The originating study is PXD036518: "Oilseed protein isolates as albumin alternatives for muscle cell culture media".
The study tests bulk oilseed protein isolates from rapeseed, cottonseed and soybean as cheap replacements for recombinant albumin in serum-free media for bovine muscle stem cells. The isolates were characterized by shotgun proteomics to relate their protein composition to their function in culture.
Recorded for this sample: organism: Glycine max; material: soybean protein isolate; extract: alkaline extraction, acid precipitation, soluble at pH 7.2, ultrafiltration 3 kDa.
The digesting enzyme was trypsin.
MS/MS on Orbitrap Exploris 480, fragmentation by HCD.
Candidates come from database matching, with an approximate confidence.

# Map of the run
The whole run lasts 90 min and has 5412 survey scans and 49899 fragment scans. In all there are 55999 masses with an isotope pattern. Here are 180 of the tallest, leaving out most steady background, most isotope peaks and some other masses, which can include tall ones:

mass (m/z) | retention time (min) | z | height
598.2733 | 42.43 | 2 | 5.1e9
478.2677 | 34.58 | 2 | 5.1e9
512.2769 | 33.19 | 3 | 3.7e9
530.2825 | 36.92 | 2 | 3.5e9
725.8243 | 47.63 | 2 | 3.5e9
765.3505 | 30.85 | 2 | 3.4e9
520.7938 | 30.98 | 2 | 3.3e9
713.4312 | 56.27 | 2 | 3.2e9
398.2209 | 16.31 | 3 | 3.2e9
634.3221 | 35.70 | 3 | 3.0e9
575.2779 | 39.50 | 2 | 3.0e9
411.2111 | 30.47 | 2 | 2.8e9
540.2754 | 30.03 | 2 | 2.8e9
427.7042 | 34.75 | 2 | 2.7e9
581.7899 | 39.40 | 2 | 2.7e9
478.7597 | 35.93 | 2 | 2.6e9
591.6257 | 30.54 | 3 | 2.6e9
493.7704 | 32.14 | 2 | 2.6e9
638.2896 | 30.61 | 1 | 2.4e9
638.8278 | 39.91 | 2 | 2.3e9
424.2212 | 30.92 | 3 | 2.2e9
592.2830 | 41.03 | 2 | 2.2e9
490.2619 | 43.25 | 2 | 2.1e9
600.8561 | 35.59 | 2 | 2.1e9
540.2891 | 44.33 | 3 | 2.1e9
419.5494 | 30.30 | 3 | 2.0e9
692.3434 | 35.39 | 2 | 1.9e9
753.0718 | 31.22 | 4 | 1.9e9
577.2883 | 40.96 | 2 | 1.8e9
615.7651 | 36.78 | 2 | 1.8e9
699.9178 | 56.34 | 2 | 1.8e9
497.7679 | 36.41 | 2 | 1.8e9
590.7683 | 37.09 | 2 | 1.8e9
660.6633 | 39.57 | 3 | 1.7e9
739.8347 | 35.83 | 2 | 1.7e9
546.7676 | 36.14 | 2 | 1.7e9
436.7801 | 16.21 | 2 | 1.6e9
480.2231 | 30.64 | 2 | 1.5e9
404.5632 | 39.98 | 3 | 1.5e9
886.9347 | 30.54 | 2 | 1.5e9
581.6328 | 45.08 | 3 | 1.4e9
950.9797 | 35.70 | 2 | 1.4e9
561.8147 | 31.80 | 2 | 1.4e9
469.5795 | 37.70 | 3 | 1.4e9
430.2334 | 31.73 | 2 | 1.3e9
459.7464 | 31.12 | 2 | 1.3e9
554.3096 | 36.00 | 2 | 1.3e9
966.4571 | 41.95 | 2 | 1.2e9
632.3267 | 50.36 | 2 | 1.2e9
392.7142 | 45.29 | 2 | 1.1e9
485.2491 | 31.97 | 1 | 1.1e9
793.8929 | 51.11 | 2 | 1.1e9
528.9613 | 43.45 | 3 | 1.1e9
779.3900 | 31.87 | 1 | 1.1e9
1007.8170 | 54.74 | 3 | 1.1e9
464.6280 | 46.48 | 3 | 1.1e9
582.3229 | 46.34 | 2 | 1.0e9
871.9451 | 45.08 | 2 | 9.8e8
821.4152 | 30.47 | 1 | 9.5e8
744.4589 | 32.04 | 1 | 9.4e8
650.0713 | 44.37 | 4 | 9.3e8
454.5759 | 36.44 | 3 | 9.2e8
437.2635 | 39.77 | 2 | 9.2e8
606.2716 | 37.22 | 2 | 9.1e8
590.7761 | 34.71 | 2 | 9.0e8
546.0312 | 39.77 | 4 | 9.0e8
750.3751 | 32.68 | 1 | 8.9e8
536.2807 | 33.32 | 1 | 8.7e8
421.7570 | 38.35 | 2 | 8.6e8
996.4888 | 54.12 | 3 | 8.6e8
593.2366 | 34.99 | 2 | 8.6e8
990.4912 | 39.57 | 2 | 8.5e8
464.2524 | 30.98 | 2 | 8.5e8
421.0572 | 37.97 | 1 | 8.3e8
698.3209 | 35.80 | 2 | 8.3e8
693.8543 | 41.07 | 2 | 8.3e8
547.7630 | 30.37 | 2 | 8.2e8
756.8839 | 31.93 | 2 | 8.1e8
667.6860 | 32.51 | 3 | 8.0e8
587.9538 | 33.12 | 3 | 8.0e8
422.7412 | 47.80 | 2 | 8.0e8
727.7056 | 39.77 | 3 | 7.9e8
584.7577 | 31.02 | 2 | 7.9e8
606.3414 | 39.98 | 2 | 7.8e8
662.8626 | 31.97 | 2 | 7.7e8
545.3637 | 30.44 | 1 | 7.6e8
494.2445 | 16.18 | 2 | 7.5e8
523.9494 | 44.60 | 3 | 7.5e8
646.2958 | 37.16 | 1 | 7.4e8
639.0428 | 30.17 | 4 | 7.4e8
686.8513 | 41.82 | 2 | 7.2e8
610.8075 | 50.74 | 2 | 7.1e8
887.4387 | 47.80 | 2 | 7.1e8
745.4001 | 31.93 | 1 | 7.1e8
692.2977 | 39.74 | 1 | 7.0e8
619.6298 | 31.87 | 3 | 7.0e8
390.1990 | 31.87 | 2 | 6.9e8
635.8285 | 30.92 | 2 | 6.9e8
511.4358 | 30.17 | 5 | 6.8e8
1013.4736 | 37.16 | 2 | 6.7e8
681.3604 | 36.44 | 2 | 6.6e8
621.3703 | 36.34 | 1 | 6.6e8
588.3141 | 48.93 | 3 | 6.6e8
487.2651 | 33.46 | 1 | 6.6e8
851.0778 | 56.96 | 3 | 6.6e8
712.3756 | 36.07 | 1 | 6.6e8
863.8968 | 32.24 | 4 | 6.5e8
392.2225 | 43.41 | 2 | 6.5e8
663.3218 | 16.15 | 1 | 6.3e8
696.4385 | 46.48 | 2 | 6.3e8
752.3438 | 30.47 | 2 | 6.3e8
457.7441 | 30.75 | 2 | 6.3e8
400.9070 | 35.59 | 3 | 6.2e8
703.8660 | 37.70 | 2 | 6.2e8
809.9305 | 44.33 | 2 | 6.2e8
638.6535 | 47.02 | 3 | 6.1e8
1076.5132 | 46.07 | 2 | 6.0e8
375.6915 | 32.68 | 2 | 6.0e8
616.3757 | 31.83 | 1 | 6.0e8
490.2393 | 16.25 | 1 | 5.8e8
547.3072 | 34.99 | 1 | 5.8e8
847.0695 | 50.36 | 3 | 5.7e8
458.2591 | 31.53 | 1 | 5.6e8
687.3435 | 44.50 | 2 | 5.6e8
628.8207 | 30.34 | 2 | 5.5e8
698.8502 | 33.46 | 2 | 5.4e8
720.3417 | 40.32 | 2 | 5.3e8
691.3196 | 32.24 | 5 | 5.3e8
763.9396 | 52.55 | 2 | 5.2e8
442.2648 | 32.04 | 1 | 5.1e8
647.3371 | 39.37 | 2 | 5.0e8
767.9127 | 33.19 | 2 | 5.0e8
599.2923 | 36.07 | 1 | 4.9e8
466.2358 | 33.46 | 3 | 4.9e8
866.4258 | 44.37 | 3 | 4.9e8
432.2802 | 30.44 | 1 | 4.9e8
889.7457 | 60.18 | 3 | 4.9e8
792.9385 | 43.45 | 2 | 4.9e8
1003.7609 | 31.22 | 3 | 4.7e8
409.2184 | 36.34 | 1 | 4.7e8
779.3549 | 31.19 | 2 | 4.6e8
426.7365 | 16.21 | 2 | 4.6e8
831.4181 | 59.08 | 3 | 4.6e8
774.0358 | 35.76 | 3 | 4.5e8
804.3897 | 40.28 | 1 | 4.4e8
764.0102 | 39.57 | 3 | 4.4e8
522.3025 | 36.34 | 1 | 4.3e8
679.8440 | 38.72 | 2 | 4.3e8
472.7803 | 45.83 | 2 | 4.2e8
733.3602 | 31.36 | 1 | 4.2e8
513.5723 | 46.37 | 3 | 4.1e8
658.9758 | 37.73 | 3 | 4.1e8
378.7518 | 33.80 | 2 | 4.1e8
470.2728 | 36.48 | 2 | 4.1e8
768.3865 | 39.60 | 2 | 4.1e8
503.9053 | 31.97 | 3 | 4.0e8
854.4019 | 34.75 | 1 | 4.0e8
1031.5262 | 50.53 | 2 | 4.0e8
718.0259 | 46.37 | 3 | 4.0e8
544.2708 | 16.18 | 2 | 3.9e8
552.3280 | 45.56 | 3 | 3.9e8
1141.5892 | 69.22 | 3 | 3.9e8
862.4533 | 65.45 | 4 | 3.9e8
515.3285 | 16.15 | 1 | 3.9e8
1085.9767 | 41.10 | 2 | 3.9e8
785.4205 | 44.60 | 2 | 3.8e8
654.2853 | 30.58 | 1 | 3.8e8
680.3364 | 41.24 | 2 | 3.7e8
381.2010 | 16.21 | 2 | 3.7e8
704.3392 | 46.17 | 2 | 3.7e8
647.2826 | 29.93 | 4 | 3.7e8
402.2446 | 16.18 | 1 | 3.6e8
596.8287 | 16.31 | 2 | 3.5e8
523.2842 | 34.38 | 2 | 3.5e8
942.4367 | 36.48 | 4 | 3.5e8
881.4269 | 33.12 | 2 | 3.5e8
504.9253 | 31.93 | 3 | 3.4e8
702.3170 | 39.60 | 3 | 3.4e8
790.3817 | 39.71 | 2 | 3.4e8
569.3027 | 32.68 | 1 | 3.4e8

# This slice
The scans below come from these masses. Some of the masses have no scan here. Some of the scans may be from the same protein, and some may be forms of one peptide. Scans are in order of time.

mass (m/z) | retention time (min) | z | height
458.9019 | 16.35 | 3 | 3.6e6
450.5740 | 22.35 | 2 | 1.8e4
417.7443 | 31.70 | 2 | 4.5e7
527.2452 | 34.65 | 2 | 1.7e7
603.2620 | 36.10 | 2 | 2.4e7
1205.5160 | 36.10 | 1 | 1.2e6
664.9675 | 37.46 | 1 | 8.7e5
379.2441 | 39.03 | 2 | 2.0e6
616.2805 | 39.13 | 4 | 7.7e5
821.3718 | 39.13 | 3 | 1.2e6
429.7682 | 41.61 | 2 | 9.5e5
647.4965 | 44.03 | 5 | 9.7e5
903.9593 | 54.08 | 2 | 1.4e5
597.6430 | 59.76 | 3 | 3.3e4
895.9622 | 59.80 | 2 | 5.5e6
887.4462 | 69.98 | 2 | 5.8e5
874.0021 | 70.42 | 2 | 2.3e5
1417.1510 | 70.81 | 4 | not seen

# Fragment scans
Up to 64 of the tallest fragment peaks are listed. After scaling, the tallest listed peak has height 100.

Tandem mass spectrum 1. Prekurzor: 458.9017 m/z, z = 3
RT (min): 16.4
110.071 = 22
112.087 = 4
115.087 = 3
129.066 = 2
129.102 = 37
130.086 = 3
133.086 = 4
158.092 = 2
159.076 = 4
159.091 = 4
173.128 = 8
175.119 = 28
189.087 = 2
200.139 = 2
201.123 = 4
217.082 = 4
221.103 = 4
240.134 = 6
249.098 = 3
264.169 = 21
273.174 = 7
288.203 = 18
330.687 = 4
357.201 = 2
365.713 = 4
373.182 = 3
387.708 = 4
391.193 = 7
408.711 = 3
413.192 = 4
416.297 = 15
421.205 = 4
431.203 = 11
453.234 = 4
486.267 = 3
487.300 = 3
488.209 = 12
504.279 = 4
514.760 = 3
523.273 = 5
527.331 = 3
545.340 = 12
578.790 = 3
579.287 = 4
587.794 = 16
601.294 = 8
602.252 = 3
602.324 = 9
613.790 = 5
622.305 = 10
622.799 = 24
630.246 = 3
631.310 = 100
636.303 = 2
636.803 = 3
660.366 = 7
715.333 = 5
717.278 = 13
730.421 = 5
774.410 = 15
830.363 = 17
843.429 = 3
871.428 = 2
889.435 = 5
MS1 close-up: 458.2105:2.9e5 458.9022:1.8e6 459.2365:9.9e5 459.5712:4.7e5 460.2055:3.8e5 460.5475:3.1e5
ID: LSERN(deam)NDEKLR
Est. probability: 0.98
Next best: n/a
From: Seed linoleate 9S-lipoxygenase-3 (LOX1.3, P09186)
Interpreted peaks: 175.119 y1+, 288.203 y2+, 416.297 y3+, 545.340 y4+, 273.174 y4++, 660.366 y5+, 330.687 y5++, 774.410 y6+, 387.708 y6++, 889.435 y7+, 523.273 y8++, 587.794 y9++, 631.310 y10++, 201.123 b2+, 486.267 b4+, 601.294 b5+, 715.333 b6+, 830.363 b7+, 158.092 y1-NH3+, 200.139 y3-NH3++, 527.331 y4-H2O+, 264.169 y4-H2O++, 871.428 y7-H2O+, 514.760 y8-NH3++, 578.790 y9-H2O++, 622.305 y10-H2O++, 622.799 y10-NH3++, 173.128 a2+, 189.087 int(SE-CO), 217.082 int(SE), 373.182 int(SER), 488.209 int(SERN(deam)), 112.087 R-NH3 immonium, 579.287 y9-H2O++ isotope

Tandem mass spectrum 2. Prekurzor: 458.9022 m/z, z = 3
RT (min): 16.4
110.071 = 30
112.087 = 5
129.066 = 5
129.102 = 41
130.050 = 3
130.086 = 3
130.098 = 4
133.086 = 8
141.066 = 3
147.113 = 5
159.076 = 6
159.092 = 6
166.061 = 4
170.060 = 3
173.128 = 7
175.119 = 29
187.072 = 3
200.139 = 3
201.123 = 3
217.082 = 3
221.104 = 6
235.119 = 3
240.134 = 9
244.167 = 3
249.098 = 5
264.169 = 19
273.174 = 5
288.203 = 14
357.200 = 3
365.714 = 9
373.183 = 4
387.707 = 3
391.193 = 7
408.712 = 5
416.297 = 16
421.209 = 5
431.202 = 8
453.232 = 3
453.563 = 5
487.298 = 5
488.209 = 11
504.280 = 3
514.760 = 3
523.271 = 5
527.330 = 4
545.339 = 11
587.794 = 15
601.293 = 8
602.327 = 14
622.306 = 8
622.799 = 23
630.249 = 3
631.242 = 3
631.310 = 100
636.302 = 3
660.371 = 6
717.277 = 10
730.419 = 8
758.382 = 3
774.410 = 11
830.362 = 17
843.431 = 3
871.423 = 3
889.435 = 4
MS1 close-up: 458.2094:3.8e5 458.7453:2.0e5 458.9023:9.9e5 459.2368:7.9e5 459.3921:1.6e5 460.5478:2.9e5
Same precursor as scan 1 and at about the same time. Shared peaks include scan 1's y4++, y5+, y6+, y6++, y7+, y8++, y9++ and y10++.
ID: LSERN(deam)NDEKLR
Est. probability: 0.99
Next best: n/a
From: Seed linoleate 9S-lipoxygenase-3 (LOX1.3, P09186)
Interpreted peaks: 175.119 y1+, 288.203 y2+, 416.297 y3+, 545.339 y4+, 273.174 y4++, 660.371 y5+, 774.410 y6+, 387.707 y6++, 889.435 y7+, 523.271 y8++, 587.794 y9++, 631.310 y10++, 421.209 y10+++, 201.123 b2+, 601.293 b5+, 830.362 b7+, 200.139 y3-NH3++, 527.330 y4-H2O+, 264.169 y4-H2O++, 871.423 y7-H2O+, 514.760 y8-NH3++, 622.306 y10-H2O++, 622.799 y10-NH3++, 173.128 a2+, 453.232 p-NH3+++, 217.082 int(SE), 373.183 int(SER), 488.209 int(SERN(deam)), 112.087 R-NH3 immonium, 453.563 p-NH3+++ isotope

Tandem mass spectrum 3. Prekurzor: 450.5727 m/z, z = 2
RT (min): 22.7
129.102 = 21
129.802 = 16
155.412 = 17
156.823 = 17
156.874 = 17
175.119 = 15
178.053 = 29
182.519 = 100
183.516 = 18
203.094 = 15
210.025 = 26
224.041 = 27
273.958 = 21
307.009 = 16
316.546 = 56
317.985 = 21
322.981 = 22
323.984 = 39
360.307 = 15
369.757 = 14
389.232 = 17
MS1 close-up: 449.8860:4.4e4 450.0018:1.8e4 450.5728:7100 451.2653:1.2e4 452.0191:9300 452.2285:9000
ID: no reliable match

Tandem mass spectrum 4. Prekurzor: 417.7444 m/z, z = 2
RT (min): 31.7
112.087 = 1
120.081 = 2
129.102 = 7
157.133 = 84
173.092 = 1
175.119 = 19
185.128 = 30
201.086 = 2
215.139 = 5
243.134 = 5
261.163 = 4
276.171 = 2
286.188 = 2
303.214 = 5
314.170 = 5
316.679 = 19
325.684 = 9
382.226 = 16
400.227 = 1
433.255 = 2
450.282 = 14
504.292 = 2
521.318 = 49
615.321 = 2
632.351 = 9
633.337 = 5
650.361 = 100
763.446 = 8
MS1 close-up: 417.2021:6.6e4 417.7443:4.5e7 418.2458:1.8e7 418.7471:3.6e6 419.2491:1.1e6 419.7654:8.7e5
ID: ALEAFKR
Est. probability: 0.99
Next best: n/a
From: Seed linoleate 9S-lipoxygenase-3 (LOX1.3, P09186) (or a close relative)
Interpreted peaks: 175.119 y1+, 303.214 y2+, 450.282 y3+, 521.318 y4+, 261.163 y4++, 650.361 y5+, 325.684 y5++, 763.446 y6+, 382.226 y6++, 185.128 b2+, 314.170 b3+, 286.188 y2-NH3+, 433.255 y3-NH3+, 504.292 y4-NH3+, 632.351 y5-H2O+, 633.337 y5-NH3+, 316.679 y5-H2O++, 157.133 a2+, 173.092 int(EA-CO), 201.086 int(EA), 215.139 int(LE-CO), 243.134 int(LE), 276.171 int(FK), 112.087 R-NH3 immonium, 120.081 F immonium

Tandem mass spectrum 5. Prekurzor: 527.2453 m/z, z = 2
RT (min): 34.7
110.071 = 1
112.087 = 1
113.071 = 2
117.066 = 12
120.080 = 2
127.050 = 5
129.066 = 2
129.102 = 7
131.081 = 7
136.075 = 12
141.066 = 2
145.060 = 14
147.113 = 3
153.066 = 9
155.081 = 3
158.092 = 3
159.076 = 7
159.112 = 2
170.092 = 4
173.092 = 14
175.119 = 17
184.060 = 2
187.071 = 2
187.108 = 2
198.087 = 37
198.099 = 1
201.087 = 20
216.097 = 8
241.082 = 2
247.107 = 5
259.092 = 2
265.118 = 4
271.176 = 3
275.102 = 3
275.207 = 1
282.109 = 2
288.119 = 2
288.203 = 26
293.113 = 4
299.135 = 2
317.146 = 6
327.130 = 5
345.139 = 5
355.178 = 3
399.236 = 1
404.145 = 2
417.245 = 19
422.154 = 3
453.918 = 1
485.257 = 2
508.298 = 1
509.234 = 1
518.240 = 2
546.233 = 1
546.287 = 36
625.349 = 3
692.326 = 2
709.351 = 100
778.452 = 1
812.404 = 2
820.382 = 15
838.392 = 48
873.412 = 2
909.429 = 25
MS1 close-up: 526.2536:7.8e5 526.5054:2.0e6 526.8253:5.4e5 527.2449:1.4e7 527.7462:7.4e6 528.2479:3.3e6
ID: GSAEYEELR
Est. probability: 0.99
Next best: n/a
From: Seed linoleate 9S-lipoxygenase-3 (LOX1.3, P09186)
Interpreted peaks: 175.119 y1+, 288.203 y2+, 417.245 y3+, 546.287 y4+, 709.351 y5+, 355.178 y5++, 838.392 y6+, 909.429 y7+, 145.060 b2+, 216.097 b3+, 345.139 b4+, 158.092 y1-NH3+, 271.176 y2-NH3+, 399.236 y3-H2O+, 692.326 y5-NH3+, 820.382 y6-H2O+, 127.050 b2-H2O+, 198.087 b3-H2O+, 327.130 b4-H2O+, 117.066 a2+, 317.146 a4+, 518.240 p-H2O++, 131.081 int(SA-CO), 141.066 int(SA-H2O), 159.076 int(SA), 173.092 int(AE-CO), 201.087 int(AE), 241.082 int(EE-H2O), 259.092 int(EE), 265.118 int(EY-CO), 275.102 int(EY-H2O), 288.119 int(SAE), 293.113 int(EY), 404.145 int(EYE-H2O), 422.154 int(EYE), 112.087 R-NH3 immonium, 136.075 Y immonium

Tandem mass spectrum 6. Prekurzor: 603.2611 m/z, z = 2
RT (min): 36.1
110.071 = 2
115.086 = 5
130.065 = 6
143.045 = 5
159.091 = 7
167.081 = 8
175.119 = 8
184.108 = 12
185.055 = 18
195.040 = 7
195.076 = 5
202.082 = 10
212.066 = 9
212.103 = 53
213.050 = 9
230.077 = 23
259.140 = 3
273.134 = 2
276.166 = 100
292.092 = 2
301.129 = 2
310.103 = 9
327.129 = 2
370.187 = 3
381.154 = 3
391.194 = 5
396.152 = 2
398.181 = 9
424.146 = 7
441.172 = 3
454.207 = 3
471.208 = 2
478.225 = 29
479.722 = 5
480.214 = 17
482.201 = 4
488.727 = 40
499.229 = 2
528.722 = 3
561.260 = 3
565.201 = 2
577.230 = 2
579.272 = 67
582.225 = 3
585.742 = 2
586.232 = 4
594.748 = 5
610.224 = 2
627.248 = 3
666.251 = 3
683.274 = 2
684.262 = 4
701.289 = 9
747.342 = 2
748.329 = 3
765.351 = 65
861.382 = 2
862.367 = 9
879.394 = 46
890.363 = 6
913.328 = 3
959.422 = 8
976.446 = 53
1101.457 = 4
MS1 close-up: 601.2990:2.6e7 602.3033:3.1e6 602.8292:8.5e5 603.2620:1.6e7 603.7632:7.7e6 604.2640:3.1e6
ID: DNPNWTSDTR
Est. probability: 0.99
Next best: n/a
From: Seed linoleate 9S-lipoxygenase-3 (LOX1.3, P09186)
Interpreted peaks: 175.119 y1+, 276.166 y2+, 391.194 y3+, 478.225 y4+, 579.272 y5+, 765.351 y6+, 879.394 y7+, 976.446 y8+, 488.727 y8++, 230.077 b2+, 327.129 b3+, 441.172 b4+, 627.248 b5+, 259.140 y2-NH3+, 561.260 y5-H2O+, 747.342 y6-H2O+, 748.329 y6-NH3+, 861.382 y7-H2O+, 862.367 y7-NH3+, 959.422 y8-NH3+, 479.722 y8-H2O++, 480.214 y8-NH3++, 212.066 b2-H2O+, 213.050 b2-NH3+, 310.103 b3-NH3+, 424.146 b4-NH3+, 610.224 b5-NH3+, 913.328 b8-NH3+, 202.082 a2+, 594.748 p-NH3++, 184.108 int(NP-CO), 212.103 int(NP), 273.134 int(NW-CO), 301.129 int(NW), 398.181 int(PNW), 499.229 int(PNWT), 701.289 int(PNWTSD), 159.091 W immonium

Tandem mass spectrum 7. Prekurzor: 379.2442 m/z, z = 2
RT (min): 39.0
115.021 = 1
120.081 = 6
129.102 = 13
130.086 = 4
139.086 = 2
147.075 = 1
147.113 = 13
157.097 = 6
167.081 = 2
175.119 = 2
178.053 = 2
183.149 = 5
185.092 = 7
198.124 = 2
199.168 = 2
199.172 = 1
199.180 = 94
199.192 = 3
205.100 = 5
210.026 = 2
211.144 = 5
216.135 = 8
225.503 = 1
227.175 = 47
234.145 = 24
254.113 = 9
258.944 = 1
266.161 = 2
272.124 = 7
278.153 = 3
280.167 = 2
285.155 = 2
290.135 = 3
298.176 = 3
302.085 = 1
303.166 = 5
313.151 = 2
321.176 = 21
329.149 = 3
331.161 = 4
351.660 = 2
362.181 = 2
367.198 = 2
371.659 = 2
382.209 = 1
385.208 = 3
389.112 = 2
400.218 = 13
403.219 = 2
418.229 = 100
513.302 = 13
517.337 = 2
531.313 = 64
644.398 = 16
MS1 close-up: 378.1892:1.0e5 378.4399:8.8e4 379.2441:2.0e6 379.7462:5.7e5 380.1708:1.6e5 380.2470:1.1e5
ID: LLLPSSK
Est. probability: 0.99
Next best: n/a
From: Seed linoleate 9S-lipoxygenase-3 (LOX1.3, P09186)
Interpreted peaks: 147.113 y1+, 234.145 y2+, 321.176 y3+, 418.229 y4+, 531.313 y5+, 266.161 y5++, 644.398 y6+, 227.175 b2+, 129.102 y1-H2O+, 130.086 y1-NH3+, 216.135 y2-H2O+, 303.166 y3-H2O+, 400.218 y4-H2O+, 513.302 y5-H2O+, 199.180 a2+, 157.097 int(PS-CO), 167.081 int(PS-H2O), 183.149 int(LP-CO), 185.092 int(PS), 211.144 int(LP), 254.113 int(PSS-H2O), 272.124 int(PSS), 280.167 int(LPS-H2O), 298.176 int(LPS), 385.208 int(LPSS)

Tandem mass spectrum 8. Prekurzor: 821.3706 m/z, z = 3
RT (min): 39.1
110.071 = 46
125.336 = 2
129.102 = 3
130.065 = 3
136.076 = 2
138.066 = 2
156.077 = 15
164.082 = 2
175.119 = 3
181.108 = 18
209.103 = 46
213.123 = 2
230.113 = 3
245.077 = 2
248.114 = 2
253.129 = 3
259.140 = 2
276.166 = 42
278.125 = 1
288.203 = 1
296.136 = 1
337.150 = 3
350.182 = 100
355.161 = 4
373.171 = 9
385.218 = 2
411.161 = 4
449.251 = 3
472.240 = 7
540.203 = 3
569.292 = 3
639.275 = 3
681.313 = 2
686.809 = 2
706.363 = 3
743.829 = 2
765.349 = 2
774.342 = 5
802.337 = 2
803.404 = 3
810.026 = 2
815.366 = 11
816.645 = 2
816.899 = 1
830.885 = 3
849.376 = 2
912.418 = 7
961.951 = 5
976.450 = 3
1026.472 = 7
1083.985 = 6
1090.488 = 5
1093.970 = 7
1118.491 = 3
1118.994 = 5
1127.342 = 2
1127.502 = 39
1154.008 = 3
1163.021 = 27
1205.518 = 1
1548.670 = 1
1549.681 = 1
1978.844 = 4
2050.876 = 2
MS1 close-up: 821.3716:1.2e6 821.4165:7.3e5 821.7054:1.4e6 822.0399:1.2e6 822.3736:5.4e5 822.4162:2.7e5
Compared with scan 6, this peptide measures about 1256.58 Da heavier. Recurring here: that scan's y1+, y2+, y6+ and y8+.
ID: HASDEVYLGERDNPNWTSDTR
Est. probability: 0.99
Next best: n/a
From: Seed linoleate 9S-lipoxygenase-3 (LOX1.3, P09186)
Interpreted peaks: 175.119 y1+, 276.166 y2+, 765.349 y6+, 976.450 y8+, 1090.488 y9+, 1205.518 y10+, 681.313 y11++, 774.342 y13++, 830.885 y14++, 912.418 y15++, 961.951 y16++, 1026.472 y17++, 1083.985 y18++, 1127.502 y19++, 1163.021 y20++, 209.103 b2+, 296.136 b3+, 411.161 b4+, 540.203 b5+, 639.275 b6+, 802.337 b7+, 686.809 b12++, 743.829 b13++, 849.376 b15++, 1093.970 b19++, 259.140 y2-NH3+, 1118.491 y19-H2O++, 1118.994 y19-NH3++, 1154.008 y20-H2O++, 278.125 b3-H2O+, 181.108 a2+, 815.366 p-H2O+++, 245.077 int(DE), 110.071 H immonium, 136.076 Y immonium

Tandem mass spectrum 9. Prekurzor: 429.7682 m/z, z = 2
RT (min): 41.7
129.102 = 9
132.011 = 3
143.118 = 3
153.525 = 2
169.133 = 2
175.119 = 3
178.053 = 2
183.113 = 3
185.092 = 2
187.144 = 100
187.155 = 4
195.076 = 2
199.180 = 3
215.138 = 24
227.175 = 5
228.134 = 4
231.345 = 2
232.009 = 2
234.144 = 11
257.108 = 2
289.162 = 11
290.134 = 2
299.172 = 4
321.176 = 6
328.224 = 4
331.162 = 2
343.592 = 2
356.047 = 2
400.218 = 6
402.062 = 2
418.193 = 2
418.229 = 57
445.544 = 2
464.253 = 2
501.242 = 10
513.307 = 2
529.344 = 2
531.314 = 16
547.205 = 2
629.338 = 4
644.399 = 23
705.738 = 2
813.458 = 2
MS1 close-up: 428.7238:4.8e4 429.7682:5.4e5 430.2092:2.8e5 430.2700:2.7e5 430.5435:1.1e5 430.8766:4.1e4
Against scan 7, this peptide measures about 101.05 Da heavier. Shared peaks include that scan's y2+, y3+, y4+, y5+ and y6+. Moved by the same mass: scan 7's b2+ to 328.224 (b3+ here).
ID: TLLLPSSK
Est. probability: 0.99
Next best: n/a
From: Seed linoleate 9S-lipoxygenase-3 (LOX1.3, P09186)
Interpreted peaks: 234.144 y2+, 321.176 y3+, 418.229 y4+, 531.314 y5+, 644.399 y6+, 215.138 b2+, 328.224 b3+, 129.102 y1-H2O+, 400.218 y4-H2O+, 513.307 y5-H2O+, 187.144 a2+, 185.092 int(PS), 199.180 int(LL-CO), 227.175 int(LL)

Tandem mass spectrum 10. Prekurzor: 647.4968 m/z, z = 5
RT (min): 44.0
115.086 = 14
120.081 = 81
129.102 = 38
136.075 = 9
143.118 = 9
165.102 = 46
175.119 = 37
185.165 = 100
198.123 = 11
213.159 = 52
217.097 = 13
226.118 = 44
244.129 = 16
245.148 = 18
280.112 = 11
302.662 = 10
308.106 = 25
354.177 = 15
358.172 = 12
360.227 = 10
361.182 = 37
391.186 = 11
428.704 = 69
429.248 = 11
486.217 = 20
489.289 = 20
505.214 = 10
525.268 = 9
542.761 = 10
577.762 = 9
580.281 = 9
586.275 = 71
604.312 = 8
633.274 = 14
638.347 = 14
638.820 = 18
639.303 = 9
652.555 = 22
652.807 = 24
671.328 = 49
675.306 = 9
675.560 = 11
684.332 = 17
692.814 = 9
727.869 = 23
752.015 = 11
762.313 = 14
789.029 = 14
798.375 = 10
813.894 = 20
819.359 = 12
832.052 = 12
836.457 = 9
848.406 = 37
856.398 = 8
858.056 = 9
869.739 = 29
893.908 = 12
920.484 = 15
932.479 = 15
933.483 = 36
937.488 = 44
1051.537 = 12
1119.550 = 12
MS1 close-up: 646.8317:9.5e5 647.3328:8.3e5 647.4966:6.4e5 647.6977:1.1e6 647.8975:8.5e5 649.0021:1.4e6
ID: unknown

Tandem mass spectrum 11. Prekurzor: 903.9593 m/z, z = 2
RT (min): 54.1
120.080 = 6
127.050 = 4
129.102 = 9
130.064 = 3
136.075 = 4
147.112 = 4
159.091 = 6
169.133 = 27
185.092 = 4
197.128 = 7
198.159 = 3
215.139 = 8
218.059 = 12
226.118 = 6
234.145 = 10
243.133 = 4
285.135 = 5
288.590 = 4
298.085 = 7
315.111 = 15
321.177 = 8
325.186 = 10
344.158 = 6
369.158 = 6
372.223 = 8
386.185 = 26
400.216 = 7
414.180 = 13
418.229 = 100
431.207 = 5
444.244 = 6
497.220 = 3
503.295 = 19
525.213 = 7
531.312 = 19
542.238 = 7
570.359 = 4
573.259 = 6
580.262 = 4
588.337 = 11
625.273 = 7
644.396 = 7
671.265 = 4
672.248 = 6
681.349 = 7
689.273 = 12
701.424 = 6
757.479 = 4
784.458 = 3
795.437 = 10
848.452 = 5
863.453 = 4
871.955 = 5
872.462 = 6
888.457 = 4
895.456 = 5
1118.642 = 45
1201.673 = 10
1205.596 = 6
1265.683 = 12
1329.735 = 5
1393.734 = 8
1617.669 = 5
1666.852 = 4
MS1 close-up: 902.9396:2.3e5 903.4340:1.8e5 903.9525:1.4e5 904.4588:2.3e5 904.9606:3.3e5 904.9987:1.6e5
Compared with scan 9, this peptide measures about 948.38 Da heavier. The peaks in common include scan 9's y2+, y3+, y4+, y5+ and y6+.
ID: C(cam)GPVQM(ox)PYTLLLPSSK
Est. probability: 0.99
Next best: n/a
From: Seed linoleate 9S-lipoxygenase-3 (LOX1.3, P09186)
Interpreted peaks: 147.112 y1+, 234.145 y2+, 321.177 y3+, 418.229 y4+, 531.312 y5+, 644.396 y6+, 757.479 y7+, 1118.642 y10+, 1265.683 y11+, 1393.734 y12+, 795.437 y14++, 218.059 b2+, 315.111 b3+, 414.180 b4+, 542.238 b5+, 689.273 b6+, 129.102 y1-H2O+, 400.216 y4-H2O+, 1201.673 y11-CH4SO+, 1329.735 y12-CH4SO+, 525.213 b5-NH3+, 625.273 b6-CH4SO+, 671.265 b6-H2O+, 672.248 b6-NH3+, 386.185 a4+, 871.955 p-CH4SO++, 169.133 int(PV-CO), 185.092 int(PS), 197.128 int(PV), 215.139 int(TL), 325.186 int(PVQ), 588.337 int(PYTLL), 701.424 int(PYTLLL), 136.075 Y immonium, 872.462 p-CH4SO++ isotope

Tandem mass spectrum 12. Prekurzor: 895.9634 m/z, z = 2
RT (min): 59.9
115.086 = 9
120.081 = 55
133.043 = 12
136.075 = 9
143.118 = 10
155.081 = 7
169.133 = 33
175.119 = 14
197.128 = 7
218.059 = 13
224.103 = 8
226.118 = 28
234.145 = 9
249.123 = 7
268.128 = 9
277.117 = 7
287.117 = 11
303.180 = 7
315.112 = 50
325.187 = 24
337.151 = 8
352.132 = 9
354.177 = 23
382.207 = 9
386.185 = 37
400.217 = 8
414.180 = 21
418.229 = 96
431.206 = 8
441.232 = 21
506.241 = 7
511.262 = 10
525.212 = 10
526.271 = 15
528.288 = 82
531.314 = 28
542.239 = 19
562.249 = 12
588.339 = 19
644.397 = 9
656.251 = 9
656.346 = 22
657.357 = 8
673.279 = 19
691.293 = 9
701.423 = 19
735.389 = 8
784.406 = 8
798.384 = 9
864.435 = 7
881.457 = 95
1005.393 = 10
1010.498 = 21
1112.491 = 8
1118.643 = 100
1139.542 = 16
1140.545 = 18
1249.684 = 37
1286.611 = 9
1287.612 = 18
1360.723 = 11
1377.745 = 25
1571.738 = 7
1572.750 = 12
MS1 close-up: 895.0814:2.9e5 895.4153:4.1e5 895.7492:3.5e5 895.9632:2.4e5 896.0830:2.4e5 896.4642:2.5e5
Compared with scan 11, the neutral mass is about 15.99 Da lighter. Recurring here: that scan's b3+, b4+, b5+, y2+, y4+, y5+, y6+ and y10+. Moved by the same mass: scan 11's b6+ to 673.279, y11+ to 1249.684, y12+ to 1377.745.
ID: C(cam)GPVQMPYTLLLPSSK
Est. probability: 0.99
Next best: n/a
From: Seed linoleate 9S-lipoxygenase-3 (LOX1.3, P09186)
Interpreted peaks: 234.145 y2+, 418.229 y4+, 531.314 y5+, 644.397 y6+, 1118.643 y10+, 1249.684 y11+, 1377.745 y12+, 218.059 b2+, 315.112 b3+, 414.180 b4+, 542.239 b5+, 673.279 b6+, 400.217 y4-H2O+, 1360.723 y12-NH3+, 525.212 b5-NH3+, 656.251 b6-NH3+, 133.043 a1+, 287.117 a3+, 386.185 a4+, 325.187 int(PVQ), 382.207 int(GPVQ), 588.339 int(PYTLL), 701.423 int(PYTLLL), 136.075 Y immonium
Likely co-fragmented peptide: GIFGM(ox)IYPGC(cam)PSTFEEPQQPQQR, charge 3, m/z 895.08; its peaks: 175.119 y1+, 303.180 y2+, 528.288 y4+, 656.346 y5+, 784.406 y6+, 798.384 b7+, 881.457 y7+, 1010.498 y8+, 1112.491 b10+, 1139.542 y9+, 1286.611 y10+, 1571.738 y13+

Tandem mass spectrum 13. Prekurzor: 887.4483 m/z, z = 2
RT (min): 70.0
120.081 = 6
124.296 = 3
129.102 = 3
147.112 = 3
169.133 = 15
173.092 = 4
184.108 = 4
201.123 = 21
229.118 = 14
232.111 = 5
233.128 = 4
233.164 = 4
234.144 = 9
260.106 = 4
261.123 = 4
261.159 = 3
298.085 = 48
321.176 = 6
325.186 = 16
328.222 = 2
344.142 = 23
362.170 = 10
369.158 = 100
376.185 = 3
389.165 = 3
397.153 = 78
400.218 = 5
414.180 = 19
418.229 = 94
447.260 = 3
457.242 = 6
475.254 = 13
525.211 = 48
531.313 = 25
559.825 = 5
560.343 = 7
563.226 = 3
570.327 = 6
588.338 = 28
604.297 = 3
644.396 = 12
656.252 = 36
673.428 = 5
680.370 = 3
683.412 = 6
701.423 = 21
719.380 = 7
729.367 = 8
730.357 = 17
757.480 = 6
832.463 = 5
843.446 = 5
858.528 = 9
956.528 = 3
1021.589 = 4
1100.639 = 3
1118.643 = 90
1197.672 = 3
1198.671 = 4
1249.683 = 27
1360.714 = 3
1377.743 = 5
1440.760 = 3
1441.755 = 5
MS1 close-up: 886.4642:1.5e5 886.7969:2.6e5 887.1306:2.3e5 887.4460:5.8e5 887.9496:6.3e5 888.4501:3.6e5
Compared with scan 12, the neutral mass is about 17.03 Da lighter. Shared peaks include scan 12's y2+, y4+, y5+, y6+, y10+, y11+ and y12+. Shifted by that mass: scan 12's b3+ to 298.085, b4+ to 397.153, b5+ to 525.211, b6+ to 656.252.
ID: C(pyrocam)GPVQMPYTLLLPSSK
Est. probability: 0.70
Next best: n/a
From: Seed linoleate 9S-lipoxygenase-3 (LOX1.3, P09186), if the peptide is right
Interpreted peaks: 147.112 y1+, 234.144 y2+, 321.176 y3+, 418.229 y4+, 531.313 y5+, 644.396 y6+, 757.480 y7+, 858.528 y8+, 1021.589 y9+, 1118.643 y10+, 559.825 y10++, 1249.683 y11+, 1377.743 y12+, 298.085 b3+, 397.153 b4+, 525.211 b5+, 656.252 b6+, 129.102 y1-H2O+, 400.218 y4-H2O+, 1100.639 y10-H2O+, 1360.714 y12-NH3+, 680.370 y12-H2O++, 369.158 a4+, 232.111 int(QM-CO), 233.128 int(PY-CO), 260.106 int(QM), 261.123 int(PY), 325.186 int(PVQ), 328.222 int(TLL), 362.170 int(PYT), 475.254 int(PYTL), 588.338 int(PYTLL), 701.423 int(PYTLLL)

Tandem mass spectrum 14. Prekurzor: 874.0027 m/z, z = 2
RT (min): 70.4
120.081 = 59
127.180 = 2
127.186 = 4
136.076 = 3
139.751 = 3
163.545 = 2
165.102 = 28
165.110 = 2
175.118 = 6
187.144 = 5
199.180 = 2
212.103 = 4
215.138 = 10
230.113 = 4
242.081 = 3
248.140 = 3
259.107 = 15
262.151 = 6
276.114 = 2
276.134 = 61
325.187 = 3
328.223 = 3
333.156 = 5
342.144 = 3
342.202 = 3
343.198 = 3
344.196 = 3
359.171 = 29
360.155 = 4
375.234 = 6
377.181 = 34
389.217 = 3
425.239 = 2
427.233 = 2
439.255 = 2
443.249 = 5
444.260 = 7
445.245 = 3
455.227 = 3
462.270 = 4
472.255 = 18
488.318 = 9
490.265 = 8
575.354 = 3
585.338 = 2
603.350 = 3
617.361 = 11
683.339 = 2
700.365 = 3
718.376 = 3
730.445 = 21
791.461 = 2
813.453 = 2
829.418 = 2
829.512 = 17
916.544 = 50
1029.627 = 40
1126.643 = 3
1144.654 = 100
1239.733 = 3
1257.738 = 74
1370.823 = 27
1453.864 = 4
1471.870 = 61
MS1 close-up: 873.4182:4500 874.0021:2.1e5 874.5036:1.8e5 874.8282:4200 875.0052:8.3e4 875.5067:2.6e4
ID: FQTLIDLSVIEILSR
Est. probability: 0.99
Next best: n/a
From: Seed linoleate 9S-lipoxygenase-3 (LOX1.3, P09186)
Interpreted peaks: 175.118 y1+, 262.151 y2+, 375.234 y3+, 488.318 y4+, 617.361 y5+, 730.445 y6+, 829.512 y7+, 916.544 y8+, 1029.627 y9+, 1144.654 y10+, 1257.738 y11+, 1370.823 y12+, 1471.870 y13+, 276.134 b2+, 377.181 b3+, 490.265 b4+, 603.350 b5+, 718.376 b6+, 1126.643 y10-H2O+, 1239.733 y11-H2O+, 1453.864 y13-H2O+, 791.461 y14-H2O++, 259.107 b2-NH3+, 359.171 b3-H2O+, 360.155 b3-NH3+, 472.255 b4-H2O+, 585.338 b5-H2O+, 700.365 b6-H2O+, 813.453 b7-H2O+, 248.140 a2+, 462.270 a4+, 575.354 a5+, 187.144 int(TL-CO), 212.103 int(QT-H2O), 215.138 int(TL), 230.113 int(QT), 325.187 int(QTL-H2O), 328.223 int(TLI), 342.202 int(LID), 343.198 int(QTL), 443.249 int(TLID), 120.081 F immonium

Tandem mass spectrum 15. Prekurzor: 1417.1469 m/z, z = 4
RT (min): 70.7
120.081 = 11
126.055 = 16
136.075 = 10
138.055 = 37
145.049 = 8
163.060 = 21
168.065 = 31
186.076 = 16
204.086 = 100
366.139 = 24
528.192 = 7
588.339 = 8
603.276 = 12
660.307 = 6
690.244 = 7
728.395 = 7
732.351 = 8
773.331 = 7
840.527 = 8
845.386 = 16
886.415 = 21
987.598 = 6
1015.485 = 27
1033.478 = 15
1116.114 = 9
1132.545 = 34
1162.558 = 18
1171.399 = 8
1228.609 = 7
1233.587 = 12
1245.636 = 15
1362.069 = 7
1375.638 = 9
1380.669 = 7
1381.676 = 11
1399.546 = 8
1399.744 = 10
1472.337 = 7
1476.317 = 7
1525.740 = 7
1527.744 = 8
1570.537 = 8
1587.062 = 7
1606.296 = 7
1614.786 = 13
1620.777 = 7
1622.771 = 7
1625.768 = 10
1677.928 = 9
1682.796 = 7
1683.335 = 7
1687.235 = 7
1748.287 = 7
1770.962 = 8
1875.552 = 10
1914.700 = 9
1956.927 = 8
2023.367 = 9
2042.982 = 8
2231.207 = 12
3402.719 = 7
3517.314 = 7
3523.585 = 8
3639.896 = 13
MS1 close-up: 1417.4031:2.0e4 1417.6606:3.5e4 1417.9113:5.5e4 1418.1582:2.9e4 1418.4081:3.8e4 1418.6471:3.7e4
ID: unassigned

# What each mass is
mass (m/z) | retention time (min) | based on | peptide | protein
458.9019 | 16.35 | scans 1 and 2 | LSERN(deam)NDEKLR | LOX1.3
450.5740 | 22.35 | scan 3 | unassigned | -
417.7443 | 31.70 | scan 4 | ALEAFKR | LOX1.3 (or a close relative)
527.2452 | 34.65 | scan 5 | GSAEYEELR | LOX1.3
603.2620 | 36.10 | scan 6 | DNPNWTSDTR | LOX1.3
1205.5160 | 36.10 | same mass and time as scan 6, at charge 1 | DNPNWTSDTR | LOX1.3
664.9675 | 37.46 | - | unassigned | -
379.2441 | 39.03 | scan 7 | LLLPSSK | LOX1.3
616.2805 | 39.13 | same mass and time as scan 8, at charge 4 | HASDEVYLGERDNPNWTSDTR | LOX1.3
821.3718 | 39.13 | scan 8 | HASDEVYLGERDNPNWTSDTR | LOX1.3
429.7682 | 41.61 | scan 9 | TLLLPSSK | LOX1.3
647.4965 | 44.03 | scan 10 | unassigned | -
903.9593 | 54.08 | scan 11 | C(cam)GPVQM(ox)PYTLLLPSSK | LOX1.3
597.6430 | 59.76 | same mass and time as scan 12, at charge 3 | C(cam)GPVQMPYTLLLPSSK | LOX1.3
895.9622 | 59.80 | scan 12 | C(cam)GPVQMPYTLLLPSSK | LOX1.3
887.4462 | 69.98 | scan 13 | C(pyrocam)GPVQMPYTLLLPSSK (uncertain) | LOX1.3, if the peptide is right
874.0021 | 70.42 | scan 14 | FQTLIDLSVIEILSR | LOX1.3
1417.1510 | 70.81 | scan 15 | unassigned | -

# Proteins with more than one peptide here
- Scans 1, 2, 4, 5, 6, 7, 8, 9, 11, 12 and 14: 9 peptides of Seed linoleate 9S-lipoxygenase-3 (LOX1.3, P09186). These scans cover residues 738-746, 761-803, 815-825 and 828-843 of its 857 residues. 1 of the peptides could also come from a close relative. Scan 13 may belong here too.